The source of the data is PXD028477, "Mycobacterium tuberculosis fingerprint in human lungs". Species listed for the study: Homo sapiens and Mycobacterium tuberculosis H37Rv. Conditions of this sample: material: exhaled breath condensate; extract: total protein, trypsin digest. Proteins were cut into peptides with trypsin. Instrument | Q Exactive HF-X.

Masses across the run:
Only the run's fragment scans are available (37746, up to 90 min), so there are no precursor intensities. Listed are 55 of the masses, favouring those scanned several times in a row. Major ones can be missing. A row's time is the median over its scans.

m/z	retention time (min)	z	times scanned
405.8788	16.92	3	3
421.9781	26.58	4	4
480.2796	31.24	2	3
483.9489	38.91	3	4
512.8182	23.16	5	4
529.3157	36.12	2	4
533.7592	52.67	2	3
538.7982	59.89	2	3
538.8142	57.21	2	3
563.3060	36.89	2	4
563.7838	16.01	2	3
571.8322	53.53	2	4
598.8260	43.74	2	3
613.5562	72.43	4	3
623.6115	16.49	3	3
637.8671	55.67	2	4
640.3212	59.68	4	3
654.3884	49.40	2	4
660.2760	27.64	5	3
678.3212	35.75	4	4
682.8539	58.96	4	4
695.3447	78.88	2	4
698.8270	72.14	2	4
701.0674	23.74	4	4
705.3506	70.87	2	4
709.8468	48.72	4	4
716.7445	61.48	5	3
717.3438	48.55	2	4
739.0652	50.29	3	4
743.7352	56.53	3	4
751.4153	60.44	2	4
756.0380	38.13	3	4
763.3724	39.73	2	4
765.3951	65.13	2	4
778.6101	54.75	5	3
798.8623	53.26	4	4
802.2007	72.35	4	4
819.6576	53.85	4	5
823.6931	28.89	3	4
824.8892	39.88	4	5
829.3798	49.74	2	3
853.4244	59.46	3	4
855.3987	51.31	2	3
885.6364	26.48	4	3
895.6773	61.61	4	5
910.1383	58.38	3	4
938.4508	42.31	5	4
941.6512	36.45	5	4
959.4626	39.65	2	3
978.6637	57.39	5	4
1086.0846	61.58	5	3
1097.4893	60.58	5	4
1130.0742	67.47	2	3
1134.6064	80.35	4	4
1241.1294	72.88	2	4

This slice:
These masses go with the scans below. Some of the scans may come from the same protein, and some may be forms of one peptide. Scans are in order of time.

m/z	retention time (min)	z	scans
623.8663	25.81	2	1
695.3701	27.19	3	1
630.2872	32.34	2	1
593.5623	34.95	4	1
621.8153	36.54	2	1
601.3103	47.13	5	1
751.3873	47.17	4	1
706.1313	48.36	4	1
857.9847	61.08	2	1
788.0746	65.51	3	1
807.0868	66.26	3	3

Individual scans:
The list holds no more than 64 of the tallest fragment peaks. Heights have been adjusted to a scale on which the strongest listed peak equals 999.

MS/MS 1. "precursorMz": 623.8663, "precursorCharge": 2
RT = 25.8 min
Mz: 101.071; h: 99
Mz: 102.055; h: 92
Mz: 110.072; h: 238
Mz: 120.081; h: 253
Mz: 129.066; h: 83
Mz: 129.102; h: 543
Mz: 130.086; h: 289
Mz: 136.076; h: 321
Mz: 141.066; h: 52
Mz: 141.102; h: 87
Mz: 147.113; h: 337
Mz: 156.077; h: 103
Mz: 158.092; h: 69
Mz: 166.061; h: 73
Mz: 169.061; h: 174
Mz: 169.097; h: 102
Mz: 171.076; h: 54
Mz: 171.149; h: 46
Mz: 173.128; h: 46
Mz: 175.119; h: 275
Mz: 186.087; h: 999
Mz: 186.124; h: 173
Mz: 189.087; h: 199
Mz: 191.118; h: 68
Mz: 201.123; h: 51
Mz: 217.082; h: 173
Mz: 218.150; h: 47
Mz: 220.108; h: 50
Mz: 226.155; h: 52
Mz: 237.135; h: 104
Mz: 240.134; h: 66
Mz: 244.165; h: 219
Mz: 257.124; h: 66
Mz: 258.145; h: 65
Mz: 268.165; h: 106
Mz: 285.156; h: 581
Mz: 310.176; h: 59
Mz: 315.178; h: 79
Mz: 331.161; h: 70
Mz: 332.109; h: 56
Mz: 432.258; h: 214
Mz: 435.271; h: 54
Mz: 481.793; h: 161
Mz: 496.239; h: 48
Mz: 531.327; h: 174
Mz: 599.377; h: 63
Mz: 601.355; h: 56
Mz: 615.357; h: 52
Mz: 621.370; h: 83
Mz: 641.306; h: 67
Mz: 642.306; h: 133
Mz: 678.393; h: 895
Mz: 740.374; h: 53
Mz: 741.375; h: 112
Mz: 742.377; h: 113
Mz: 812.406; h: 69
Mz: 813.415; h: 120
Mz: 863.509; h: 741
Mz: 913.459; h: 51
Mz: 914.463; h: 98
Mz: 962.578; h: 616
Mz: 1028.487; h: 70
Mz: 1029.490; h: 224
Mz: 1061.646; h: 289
Explained peaks:
- 101.071: immonium Q
- 120.081: immonium F
- 158.092: a_2
- 169.061: b_2-NH3
- 175.119: y_1
- 186.087: b_2
- 285.156: b_3
- 432.258: y_7++
- 435.271: y_3
- 481.793: y_8++
- 531.327: y_9++
- 615.357: prec-NH3++
- 621.370: y_5
- 678.393: y_6
- 863.509: y_7
- 962.578: y_8
- 1061.646: y_9
Sequence: GQVVK(cam)GSVFLR
Confidence: 90%

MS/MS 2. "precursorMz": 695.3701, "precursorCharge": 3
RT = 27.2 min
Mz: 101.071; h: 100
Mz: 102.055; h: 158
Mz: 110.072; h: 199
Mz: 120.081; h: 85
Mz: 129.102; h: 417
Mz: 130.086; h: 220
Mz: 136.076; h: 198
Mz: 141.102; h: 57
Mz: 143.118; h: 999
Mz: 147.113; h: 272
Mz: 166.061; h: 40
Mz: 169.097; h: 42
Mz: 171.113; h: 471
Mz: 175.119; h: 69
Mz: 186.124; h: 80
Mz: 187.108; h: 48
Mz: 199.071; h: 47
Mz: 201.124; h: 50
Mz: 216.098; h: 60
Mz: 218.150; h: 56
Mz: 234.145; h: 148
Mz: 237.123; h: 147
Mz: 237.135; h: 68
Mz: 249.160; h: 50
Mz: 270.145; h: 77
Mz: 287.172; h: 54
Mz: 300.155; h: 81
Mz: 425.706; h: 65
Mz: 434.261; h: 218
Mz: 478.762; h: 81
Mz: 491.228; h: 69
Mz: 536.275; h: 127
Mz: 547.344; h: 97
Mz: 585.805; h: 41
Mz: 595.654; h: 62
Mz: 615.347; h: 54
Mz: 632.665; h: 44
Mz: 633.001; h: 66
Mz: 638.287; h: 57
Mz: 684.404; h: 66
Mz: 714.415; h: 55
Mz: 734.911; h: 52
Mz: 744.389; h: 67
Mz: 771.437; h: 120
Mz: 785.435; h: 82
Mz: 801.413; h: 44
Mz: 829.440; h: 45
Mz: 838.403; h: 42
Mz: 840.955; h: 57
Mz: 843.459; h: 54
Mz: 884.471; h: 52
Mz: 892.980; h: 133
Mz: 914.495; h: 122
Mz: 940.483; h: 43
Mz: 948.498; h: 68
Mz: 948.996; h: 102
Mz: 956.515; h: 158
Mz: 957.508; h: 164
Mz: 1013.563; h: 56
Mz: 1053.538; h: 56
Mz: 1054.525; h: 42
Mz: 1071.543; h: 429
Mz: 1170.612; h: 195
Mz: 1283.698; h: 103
Explained peaks:
- 101.071: immonium Q
- 102.055: immonium E
- 110.072: immonium H
- 129.102: y_1-H2O
- 130.086: y_1-NH3
- 143.118: a_2
- 147.113: y_1
- 171.113: b_2
- 201.124: int(IS)
- 216.098: int(SQ)
- 234.145: y_2
- 300.155: b_3
- 434.261: y_4
- 478.762: y_9++
- 547.344: y_5
- 595.654: y_16+++
- 684.404: y_6
- 734.911: y_13++
- 771.437: y_7
- 785.435: y_14++
- 840.955: y_15-NH3++
- 884.471: y_16-NH3++
- 892.980: y_16++
- 948.498: y_17-H2O++
- 948.996: y_17-NH3++
- 956.515: y_9
- 957.508: y_17++
- 1053.538: y_10-NH3
Sequence: GLESQTK(cm)LVNGQSHISLSK
Confidence: 60%

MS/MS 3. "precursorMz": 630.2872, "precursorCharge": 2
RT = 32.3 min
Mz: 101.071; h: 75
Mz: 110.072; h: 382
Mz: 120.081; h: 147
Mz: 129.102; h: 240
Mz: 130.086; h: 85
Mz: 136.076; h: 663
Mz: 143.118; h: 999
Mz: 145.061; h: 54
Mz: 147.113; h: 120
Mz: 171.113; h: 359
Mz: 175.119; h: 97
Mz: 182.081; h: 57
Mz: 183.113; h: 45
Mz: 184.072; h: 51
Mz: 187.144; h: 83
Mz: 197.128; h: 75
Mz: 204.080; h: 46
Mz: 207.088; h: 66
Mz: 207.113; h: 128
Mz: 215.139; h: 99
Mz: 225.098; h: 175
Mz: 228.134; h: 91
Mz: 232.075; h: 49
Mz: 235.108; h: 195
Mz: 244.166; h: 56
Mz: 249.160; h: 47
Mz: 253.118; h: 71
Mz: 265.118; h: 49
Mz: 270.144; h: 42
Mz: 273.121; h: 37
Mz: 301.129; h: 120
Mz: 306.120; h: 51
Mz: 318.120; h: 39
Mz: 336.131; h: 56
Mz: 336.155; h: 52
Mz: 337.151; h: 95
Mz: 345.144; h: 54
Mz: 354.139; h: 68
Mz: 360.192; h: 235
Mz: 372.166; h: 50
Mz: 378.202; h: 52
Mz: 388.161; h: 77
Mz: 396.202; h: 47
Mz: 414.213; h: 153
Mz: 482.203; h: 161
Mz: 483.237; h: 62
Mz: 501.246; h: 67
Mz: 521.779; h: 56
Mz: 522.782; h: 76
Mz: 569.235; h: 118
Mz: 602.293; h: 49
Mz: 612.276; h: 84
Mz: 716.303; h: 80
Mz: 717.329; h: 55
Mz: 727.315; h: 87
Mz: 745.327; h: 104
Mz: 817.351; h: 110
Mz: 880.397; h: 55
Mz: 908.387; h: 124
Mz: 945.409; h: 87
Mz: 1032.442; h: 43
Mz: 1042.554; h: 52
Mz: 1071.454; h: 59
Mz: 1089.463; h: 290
Explained peaks:
- 110.072: immonium H
- 120.081: immonium F
- 136.076: immonium Y
- 143.118: a_2
- 145.061: int(GS)
- 171.113: b_2
- 182.081: y_1
- 207.088: int(SH-H2O)
- 207.113: int(FS-CO)
- 225.098: int(SH)
- 228.134: b_3
- 235.108: int(FS)
- 273.121: int(GSGA)
- 301.129: int(HY)
- 336.155: int(TFS)
- 345.144: y_2
- 372.166: int(FSH)
- 388.161: int(SHY)
- 482.203: y_3
- 569.235: y_4
- 716.303: y_5
- 817.351: y_6
- 945.409: y_8
- 1032.442: y_9
- 1071.454: y_10-H2O
- 1089.463: y_10
Sequence: AVGSGATFSHYY
Confidence: 99%

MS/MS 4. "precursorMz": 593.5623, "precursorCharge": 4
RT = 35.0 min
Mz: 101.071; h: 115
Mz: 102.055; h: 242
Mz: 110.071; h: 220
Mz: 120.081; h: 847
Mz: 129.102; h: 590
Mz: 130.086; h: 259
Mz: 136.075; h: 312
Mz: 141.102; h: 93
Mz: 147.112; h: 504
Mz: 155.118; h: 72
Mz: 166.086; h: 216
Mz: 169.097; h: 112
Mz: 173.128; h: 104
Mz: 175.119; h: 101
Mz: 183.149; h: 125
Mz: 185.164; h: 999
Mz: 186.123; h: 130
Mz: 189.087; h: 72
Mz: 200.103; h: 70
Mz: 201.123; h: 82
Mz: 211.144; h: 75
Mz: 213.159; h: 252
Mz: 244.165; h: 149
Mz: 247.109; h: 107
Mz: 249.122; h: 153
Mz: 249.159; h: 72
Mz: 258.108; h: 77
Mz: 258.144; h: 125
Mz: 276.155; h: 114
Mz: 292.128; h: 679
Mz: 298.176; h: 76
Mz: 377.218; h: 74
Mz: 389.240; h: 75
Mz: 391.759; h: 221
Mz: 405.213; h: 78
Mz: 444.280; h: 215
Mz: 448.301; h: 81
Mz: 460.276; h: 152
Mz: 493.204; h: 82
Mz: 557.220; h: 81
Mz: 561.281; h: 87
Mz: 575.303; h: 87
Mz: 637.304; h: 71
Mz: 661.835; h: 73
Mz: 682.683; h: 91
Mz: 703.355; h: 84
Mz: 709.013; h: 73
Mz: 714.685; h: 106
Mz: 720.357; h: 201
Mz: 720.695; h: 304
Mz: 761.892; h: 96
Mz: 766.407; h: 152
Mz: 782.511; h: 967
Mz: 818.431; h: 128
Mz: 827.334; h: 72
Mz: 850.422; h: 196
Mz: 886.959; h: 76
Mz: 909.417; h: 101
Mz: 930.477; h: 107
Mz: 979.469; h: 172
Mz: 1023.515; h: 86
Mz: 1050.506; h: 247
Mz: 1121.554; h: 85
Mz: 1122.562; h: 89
Explained peaks:
- 101.071: immonium Q
- 102.055: immonium E
- 110.071: immonium H
- 120.081: immonium F
- 129.102: y_1-H2O
- 130.086: y_1-NH3
- 147.112: y_1
- 173.128: int(IS-CO)
- 185.164: a_2
- 201.123: int(IS)
- 213.159: b_2
- 258.144: y_2-H2O
- 276.155: y_2
- 389.240: y_3
- 460.276: y_4
- 575.303: y_5
- 661.835: y_11++
- 703.355: y_6
- 720.357: y_19+++
- 720.695: y_19+++ M+1
- 761.892: y_13++
- 818.431: y_14++
- 850.422: y_7
- 886.959: y_15++
- 930.477: y_16++
- 979.469: y_8
- 1050.506: y_9
Sequence: LVNGQSHISLSK(cam)AEFQDALEK
Confidence: 70%

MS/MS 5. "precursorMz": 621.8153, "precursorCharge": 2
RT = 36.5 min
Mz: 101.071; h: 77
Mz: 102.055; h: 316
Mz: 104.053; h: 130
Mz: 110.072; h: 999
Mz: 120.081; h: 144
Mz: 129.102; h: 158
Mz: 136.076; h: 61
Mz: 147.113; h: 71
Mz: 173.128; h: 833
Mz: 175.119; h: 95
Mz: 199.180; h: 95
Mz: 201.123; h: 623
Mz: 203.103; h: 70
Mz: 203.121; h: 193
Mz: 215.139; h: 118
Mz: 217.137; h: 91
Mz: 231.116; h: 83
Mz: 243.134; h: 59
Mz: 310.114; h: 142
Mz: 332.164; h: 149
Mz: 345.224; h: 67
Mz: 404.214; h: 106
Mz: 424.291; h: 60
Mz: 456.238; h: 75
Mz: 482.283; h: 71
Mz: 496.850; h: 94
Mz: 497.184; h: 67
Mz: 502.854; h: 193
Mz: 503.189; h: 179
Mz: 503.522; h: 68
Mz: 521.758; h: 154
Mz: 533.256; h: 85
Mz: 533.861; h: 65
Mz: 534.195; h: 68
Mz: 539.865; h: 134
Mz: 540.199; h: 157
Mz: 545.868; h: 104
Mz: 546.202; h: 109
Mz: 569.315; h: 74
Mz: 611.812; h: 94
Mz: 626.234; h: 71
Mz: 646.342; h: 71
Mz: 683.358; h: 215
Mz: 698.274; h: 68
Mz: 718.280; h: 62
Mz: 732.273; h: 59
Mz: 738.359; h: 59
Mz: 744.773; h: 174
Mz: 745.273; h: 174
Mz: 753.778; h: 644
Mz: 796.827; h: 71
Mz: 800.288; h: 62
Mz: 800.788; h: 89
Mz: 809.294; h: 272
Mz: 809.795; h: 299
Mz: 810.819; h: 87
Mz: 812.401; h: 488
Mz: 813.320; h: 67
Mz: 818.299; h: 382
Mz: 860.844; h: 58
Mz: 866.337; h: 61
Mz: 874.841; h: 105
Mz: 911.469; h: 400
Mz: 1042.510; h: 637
Explained peaks:
- 102.055: immonium E
- 104.053: immonium M
- 110.072: immonium H
- 173.128: a_2
- 175.119: y_1
- 201.123: b_2
- 203.121: int(VM-CO)
- 231.116: int(VM)
- 332.164: b_3
- 345.224: y_3
- 456.238: y_8++
- 482.283: y_4
- 521.758: y_9++
- 569.315: y_5
- 683.358: y_6
- 812.401: y_7
- 911.469: y_8
- 1042.510: y_9
Sequence: TVMVENSHGLR
Confidence: 99%

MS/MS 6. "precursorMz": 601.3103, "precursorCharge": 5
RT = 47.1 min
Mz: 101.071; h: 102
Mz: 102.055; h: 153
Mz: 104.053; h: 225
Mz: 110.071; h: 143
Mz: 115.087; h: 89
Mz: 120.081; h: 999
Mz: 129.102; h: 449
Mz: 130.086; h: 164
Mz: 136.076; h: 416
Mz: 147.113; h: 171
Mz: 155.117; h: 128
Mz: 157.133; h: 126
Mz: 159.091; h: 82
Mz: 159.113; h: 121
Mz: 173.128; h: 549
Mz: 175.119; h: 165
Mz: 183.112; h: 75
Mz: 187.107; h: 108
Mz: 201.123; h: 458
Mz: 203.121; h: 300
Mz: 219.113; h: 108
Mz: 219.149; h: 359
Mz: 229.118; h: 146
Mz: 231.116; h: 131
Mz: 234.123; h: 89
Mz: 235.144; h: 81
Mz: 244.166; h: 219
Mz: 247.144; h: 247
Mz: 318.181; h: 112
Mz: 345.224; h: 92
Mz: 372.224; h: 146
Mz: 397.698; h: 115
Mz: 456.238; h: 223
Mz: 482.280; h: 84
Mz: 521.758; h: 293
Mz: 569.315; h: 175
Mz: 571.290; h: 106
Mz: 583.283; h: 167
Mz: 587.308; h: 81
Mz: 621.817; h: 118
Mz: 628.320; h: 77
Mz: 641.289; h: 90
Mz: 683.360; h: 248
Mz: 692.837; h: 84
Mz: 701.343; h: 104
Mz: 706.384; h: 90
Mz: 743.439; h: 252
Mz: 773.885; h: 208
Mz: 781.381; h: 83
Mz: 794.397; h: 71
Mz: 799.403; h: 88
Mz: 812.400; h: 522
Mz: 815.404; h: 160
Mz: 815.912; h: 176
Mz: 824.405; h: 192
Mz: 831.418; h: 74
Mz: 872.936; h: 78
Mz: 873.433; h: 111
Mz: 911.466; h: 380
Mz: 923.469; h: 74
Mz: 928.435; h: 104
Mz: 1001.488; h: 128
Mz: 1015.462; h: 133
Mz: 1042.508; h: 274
Compared with scan 5, this peptide measures about 1759.90 Da heavier. Shared peaks include that scan's y_4, y_5, y_6, y_7, y_8, y_8++, y_9 and y_9++.
Explained peaks:
- 101.071: immonium Q
- 102.055: immonium E
- 104.053: immonium M
- 110.071: immonium H
- 120.081: immonium F
- 173.128: int(TV-CO)
- 175.119: y_1
- 183.112: int(TV-H2O)
- 201.123: int(TV)
- 203.121: int(VM-CO)
- 219.113: int(FA)
- 219.149: a_2
- 229.118: int(LD)
- 231.116: int(VM)
- 247.144: b_2
- 318.181: b_3
- 345.224: y_3
- 397.698: y_7-H2O++
- 456.238: y_8++
- 482.280: y_4
- 521.758: y_9++
- 569.315: y_5
- 571.290: y_10++
- 621.817: y_11++
- 683.360: y_6
- 773.885: b_13++
- 794.397: y_7-H2O
- 812.400: y_7
- 815.404: b_14-H2O++
- 815.912: b_14-H2O++ M+1
- 824.405: b_14++
- 911.466: y_8
- 1042.508: y_9
Sequence: VFALDQK(cam)MRPSTDTITVMVENSHGLR
Confidence: 60%

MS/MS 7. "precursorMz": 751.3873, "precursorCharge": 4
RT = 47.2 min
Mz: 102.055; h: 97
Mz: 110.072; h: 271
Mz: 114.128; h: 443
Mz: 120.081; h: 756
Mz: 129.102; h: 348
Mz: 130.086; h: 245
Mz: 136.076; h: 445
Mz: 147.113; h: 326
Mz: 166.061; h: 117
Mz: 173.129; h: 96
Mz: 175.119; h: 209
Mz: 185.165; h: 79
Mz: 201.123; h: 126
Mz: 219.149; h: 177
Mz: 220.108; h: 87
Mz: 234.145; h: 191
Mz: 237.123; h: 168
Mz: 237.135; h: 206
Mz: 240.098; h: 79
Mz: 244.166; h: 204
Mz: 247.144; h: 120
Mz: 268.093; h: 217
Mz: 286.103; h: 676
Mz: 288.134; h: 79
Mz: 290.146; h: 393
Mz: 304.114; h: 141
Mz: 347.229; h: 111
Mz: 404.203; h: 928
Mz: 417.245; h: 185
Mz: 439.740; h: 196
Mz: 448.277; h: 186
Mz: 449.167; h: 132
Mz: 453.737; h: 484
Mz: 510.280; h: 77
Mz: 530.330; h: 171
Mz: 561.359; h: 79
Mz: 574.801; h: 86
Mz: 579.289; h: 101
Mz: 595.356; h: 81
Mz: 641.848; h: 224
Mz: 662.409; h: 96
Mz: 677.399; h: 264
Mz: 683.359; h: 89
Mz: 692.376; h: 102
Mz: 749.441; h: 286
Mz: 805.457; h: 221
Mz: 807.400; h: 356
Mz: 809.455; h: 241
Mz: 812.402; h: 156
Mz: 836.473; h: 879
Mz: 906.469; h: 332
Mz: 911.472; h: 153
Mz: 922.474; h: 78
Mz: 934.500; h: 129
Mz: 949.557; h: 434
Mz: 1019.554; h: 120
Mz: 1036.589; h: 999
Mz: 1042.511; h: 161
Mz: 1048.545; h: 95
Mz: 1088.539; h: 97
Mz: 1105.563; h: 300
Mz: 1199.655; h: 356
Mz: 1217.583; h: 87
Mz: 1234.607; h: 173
Explained peaks:
- 102.055: immonium E
- 110.072: immonium H
- 120.081: immonium F
- 175.119: y_1
- 219.149: a_2
- 247.144: b_2
- 683.359: y_6
- 812.402: y_7
- 911.472: y_8
- 922.474: b_16-H2O++
- 1042.511: y_9
Sequence: VFALDQK(cam)MRPSTDTITVMVENSHGLR
Confidence: 35%

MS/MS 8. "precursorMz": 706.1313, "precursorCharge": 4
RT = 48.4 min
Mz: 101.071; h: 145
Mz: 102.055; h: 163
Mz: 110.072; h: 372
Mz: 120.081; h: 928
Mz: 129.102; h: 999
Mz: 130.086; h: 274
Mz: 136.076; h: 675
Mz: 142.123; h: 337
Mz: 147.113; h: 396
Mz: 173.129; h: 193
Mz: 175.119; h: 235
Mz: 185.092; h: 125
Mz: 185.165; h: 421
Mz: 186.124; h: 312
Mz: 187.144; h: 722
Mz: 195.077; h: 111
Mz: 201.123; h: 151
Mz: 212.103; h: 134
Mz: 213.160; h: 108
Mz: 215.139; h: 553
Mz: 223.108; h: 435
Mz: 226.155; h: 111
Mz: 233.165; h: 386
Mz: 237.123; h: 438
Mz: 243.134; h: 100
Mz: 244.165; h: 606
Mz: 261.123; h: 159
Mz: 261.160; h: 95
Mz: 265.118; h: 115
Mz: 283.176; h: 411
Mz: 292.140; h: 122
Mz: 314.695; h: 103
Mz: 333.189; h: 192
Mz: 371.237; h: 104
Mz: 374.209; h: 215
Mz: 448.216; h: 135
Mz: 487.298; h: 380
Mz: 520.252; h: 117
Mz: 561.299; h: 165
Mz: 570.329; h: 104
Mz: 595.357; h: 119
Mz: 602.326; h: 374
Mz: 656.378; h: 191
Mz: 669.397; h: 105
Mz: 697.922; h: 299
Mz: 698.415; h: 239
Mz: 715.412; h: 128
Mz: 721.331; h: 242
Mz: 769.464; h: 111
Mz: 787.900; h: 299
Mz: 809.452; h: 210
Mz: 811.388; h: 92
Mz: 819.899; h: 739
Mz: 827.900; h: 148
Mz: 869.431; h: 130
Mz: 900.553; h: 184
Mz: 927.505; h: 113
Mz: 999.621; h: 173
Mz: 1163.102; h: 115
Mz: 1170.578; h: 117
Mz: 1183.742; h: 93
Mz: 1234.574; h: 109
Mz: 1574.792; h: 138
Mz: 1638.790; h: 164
Explained peaks:
- 101.071: immonium Q
- 102.055: immonium E
- 110.072: immonium H
- 136.076: immonium Y
- 175.119: y_1
- 187.144: a_2
- 215.139: b_2
- 283.176: int(PGK)
- 292.140: int(PGH)
- 374.209: int(PYI)
- 487.298: y_4
- 520.252: int(PGHLD)
- 602.326: y_5
- 656.378: int(PGKPYI)
- 669.397: b_13++
- 715.412: y_6
- 787.900: y_14-CH4SO++
- 811.388: y_14-NH3++
- 819.899: y_14++
- 869.431: y_15++
- 1163.102: y_20++
- 1170.578: y_10-CH4SO
- 1234.574: y_10
- 1574.792: y_14-CH4SO
- 1638.790: y_14
Sequence: ITPGKPYILTVPGHLDEM(ox)QLDIQAR
Confidence: 90%

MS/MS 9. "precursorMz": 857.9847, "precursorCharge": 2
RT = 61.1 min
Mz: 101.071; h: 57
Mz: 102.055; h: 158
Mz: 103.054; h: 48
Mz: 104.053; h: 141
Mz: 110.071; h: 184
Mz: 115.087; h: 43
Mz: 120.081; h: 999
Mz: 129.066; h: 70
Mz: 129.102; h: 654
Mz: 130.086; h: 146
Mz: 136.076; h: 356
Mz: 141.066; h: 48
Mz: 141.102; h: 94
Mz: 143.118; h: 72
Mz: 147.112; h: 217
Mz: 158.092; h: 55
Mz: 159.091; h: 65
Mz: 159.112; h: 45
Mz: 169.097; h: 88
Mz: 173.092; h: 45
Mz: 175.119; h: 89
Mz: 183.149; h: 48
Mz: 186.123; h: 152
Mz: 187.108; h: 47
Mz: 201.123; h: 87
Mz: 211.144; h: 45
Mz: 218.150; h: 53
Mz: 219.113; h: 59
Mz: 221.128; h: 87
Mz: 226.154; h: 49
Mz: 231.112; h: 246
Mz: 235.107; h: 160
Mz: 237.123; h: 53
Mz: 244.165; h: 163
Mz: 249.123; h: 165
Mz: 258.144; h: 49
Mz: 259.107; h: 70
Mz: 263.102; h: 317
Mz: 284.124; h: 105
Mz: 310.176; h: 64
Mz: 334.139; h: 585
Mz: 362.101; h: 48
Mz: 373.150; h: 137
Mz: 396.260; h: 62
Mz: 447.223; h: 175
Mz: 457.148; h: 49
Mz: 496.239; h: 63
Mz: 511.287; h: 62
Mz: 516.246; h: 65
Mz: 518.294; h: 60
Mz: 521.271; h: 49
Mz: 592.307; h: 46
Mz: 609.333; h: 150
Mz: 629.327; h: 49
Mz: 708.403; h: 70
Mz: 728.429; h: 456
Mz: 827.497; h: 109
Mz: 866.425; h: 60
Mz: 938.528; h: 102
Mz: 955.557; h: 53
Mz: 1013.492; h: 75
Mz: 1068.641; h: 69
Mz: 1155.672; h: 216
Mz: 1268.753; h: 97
Explained peaks:
- 101.071: immonium Q
- 120.081: immonium F
- 129.102: y_1-H2O
- 130.086: y_1-NH3
- 147.112: y_1
- 183.149: int(PL-CO)
- 201.123: y_2-NH3
- 211.144: int(PL)
- 218.150: y_2
- 219.113: int(FA)
- 235.107: a_2
- 263.102: b_2
- 334.139: b_3
- 396.260: int(PLK(cam))
- 447.223: b_4
- 511.287: int(PLK(cam)D)
- 518.294: y_4
- 629.327: b_6-H2O
- 728.429: y_6
- 827.497: y_7
- 938.528: y_8-NH3
- 955.557: y_8
- 1068.641: y_9
- 1155.672: y_10
- 1268.753: y_11
Sequence: DFALLSLQVPLK(cam)DAK
Confidence: 35%

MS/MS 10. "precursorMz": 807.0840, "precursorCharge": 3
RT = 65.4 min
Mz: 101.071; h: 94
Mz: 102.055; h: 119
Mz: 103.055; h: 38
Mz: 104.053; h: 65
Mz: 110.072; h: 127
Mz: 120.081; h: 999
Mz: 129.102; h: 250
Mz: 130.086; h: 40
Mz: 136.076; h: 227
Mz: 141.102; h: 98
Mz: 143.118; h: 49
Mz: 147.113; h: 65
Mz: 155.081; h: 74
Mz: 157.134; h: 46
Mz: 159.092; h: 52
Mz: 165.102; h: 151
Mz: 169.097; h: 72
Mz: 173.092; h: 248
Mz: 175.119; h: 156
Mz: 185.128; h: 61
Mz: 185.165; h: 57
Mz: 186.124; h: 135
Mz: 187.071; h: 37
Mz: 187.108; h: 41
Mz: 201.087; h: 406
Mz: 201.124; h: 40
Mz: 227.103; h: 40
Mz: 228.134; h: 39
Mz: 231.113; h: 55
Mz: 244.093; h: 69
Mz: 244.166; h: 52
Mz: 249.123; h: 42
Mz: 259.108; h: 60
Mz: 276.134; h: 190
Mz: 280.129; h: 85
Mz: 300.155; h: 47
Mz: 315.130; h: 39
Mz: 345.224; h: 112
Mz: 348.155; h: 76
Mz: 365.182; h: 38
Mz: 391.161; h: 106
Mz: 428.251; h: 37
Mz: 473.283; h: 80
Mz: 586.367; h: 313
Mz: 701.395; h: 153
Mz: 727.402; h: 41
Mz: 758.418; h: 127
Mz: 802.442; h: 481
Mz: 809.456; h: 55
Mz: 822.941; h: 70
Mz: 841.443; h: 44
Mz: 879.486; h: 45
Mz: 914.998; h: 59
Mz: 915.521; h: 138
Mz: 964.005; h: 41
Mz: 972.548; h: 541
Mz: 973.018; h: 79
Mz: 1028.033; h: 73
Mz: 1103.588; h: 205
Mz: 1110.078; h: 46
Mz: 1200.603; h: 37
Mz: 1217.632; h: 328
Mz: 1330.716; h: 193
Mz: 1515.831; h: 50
Explained peaks:
- 101.071: immonium Q
- 102.055: immonium E
- 104.053: immonium M
- 120.081: immonium F
- 157.134: int(AL-CO)
- 173.092: a_2
- 175.119: y_1
- 185.128: int(AL)
- 187.071: int(DA)
- 201.087: b_2
- 228.134: int(LN)
- 244.093: int(QD)
- 276.134: int(FQ)
- 300.155: int(DAL)
- 315.130: int(QDA)
- 345.224: y_3
- 348.155: b_3
- 391.161: int(FQD)
- 428.251: int(LEK(cam))
- 473.283: y_4
- 586.367: y_5
- 701.395: y_6
- 758.418: y_13++
- 802.442: y_7
- 822.941: y_14++
- 879.486: y_15++
- 914.998: y_16++
- 915.521: y_8
- 964.005: y_17-NH3++
- 972.548: y_9
- 1028.033: y_18-NH3++
- 1103.588: y_10
- 1110.078: y_19++
- 1200.603: y_11-NH3
- 1217.632: y_11
- 1330.716: y_12
- 1515.831: y_13
Sequence: AEFQDALEK(cam)LNMGITDLQGLR
Confidence: 90%

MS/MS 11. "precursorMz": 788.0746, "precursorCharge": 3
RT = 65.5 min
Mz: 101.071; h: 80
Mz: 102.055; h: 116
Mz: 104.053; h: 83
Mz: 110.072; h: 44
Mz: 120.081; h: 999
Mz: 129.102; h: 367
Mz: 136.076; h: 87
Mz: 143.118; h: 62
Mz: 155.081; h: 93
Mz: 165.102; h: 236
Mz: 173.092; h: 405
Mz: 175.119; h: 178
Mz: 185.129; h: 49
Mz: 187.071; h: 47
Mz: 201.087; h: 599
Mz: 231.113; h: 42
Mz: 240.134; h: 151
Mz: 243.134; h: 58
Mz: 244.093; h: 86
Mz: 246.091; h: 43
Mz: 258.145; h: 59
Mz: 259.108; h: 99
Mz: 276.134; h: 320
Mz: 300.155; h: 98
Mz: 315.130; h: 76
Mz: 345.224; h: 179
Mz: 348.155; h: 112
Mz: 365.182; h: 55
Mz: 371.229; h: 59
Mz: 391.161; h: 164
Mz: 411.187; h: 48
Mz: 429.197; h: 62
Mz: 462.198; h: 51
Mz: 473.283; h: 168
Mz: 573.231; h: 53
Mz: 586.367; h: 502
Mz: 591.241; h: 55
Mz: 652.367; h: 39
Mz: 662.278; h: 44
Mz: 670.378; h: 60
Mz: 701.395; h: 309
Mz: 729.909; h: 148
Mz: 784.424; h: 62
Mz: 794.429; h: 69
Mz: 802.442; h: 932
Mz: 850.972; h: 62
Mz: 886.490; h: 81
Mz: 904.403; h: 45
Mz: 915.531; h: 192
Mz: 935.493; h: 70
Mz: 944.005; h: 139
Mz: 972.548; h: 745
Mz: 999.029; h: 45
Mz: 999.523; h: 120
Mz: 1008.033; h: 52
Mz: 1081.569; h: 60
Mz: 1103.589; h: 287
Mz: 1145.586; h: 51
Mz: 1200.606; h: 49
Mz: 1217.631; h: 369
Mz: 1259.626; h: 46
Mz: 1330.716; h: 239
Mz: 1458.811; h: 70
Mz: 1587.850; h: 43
Relative to scan 10, the neutral mass is about 57.03 Da lighter. The peaks in common include that scan's y_5, y_6, y_7, y_8, y_9, y_10, y_11 and y_12. Shifted by that mass, divided by the ion's charge: that scan's y_13 to 1458.811, y_13++ to 729.909, y_14++ to 794.429, y_15++ to 850.972, y_16++ to 886.490.
Explained peaks:
- 101.071: immonium Q
- 102.055: immonium E
- 104.053: immonium M
- 120.081: immonium F
- 173.092: a_2
- 175.119: y_1
- 185.129: int(AL)
- 187.071: int(DA)
- 201.087: b_2
- 240.134: int(EK-H2O)
- 243.134: int(LE)
- 244.093: int(QD)
- 246.091: int(NM)
- 258.145: int(EK)
- 276.134: int(FQ)
- 300.155: int(DAL)
- 315.130: int(QDA)
- 345.224: y_3
- 348.155: b_3
- 371.229: int(LEK)
- 391.161: int(FQD)
- 429.197: int(DALE)
- 462.198: int(FQDA)
- 473.283: y_4
- 573.231: b_5-H2O
- 586.367: y_5
- 591.241: b_5
- 662.278: b_6
- 701.395: y_6
- 729.909: y_13++
- 784.424: y_7-H2O
- 794.429: y_14++
- 802.442: y_7
- 850.972: y_15++
- 886.490: y_16++
- 904.403: b_8
- 915.531: y_8
- 935.493: y_17-NH3++
- 944.005: y_17++
- 972.548: y_9
- 999.029: y_18-H2O++
- 999.523: y_18-NH3++
- 1008.033: y_18++
- 1081.569: y_19++
- 1103.589: y_10
- 1145.586: b_10
- 1200.606: y_11-NH3
- 1217.631: y_11
- 1259.626: b_11
- 1330.716: y_12
- 1458.811: y_13
- 1587.850: y_14
Sequence: AEFQDALEKLNMGITDLQGLR
Confidence: 99%

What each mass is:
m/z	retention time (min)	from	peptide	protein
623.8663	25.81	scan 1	GQVVK(cam)GSVFLR	C4B (or a close relative)
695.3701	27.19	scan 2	GLESQTK(cm)LVNGQSHISLSK (uncertain)	C4B (or a close relative), if the peptide is right
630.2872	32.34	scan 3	AVGSGATFSHYY	C4B (or a close relative)
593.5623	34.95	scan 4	LVNGQSHISLSK(cam)AEFQDALEK (uncertain)	C4B (or a close relative), if the peptide is right
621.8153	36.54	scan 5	TVMVENSHGLR	C4B (or a close relative)
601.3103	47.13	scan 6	VFALDQK(cam)MRPSTDTITVMVENSHGLR (uncertain)	C4B (or a close relative), if the peptide is right
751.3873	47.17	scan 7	VFALDQK(cam)MRPSTDTITVMVENSHGLR (only a guess)	C4B (or a close relative), if the peptide is right
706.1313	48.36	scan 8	ITPGKPYILTVPGHLDEM(ox)QLDIQAR	C4B (or a close relative)
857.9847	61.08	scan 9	DFALLSLQVPLK(cam)DAK (only a guess)	C4B (or a close relative), if the peptide is right
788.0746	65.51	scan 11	AEFQDALEKLNMGITDLQGLR	C4B (or a close relative)
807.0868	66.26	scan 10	AEFQDALEK(cam)LNMGITDLQGLR	C4B (or a close relative)

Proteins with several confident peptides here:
- Scans 1, 3, 5, 8, 10 and 11: 5 peptides of Complement C4-B (C4B, P0C0L5). These scans cover residues 49-59, 175-185, 245-269, 317-337 and 495-506 of its 1744 residues. Each could also come from a close relative. Scans 2, 4, 6, 7 and 9 may belong here too.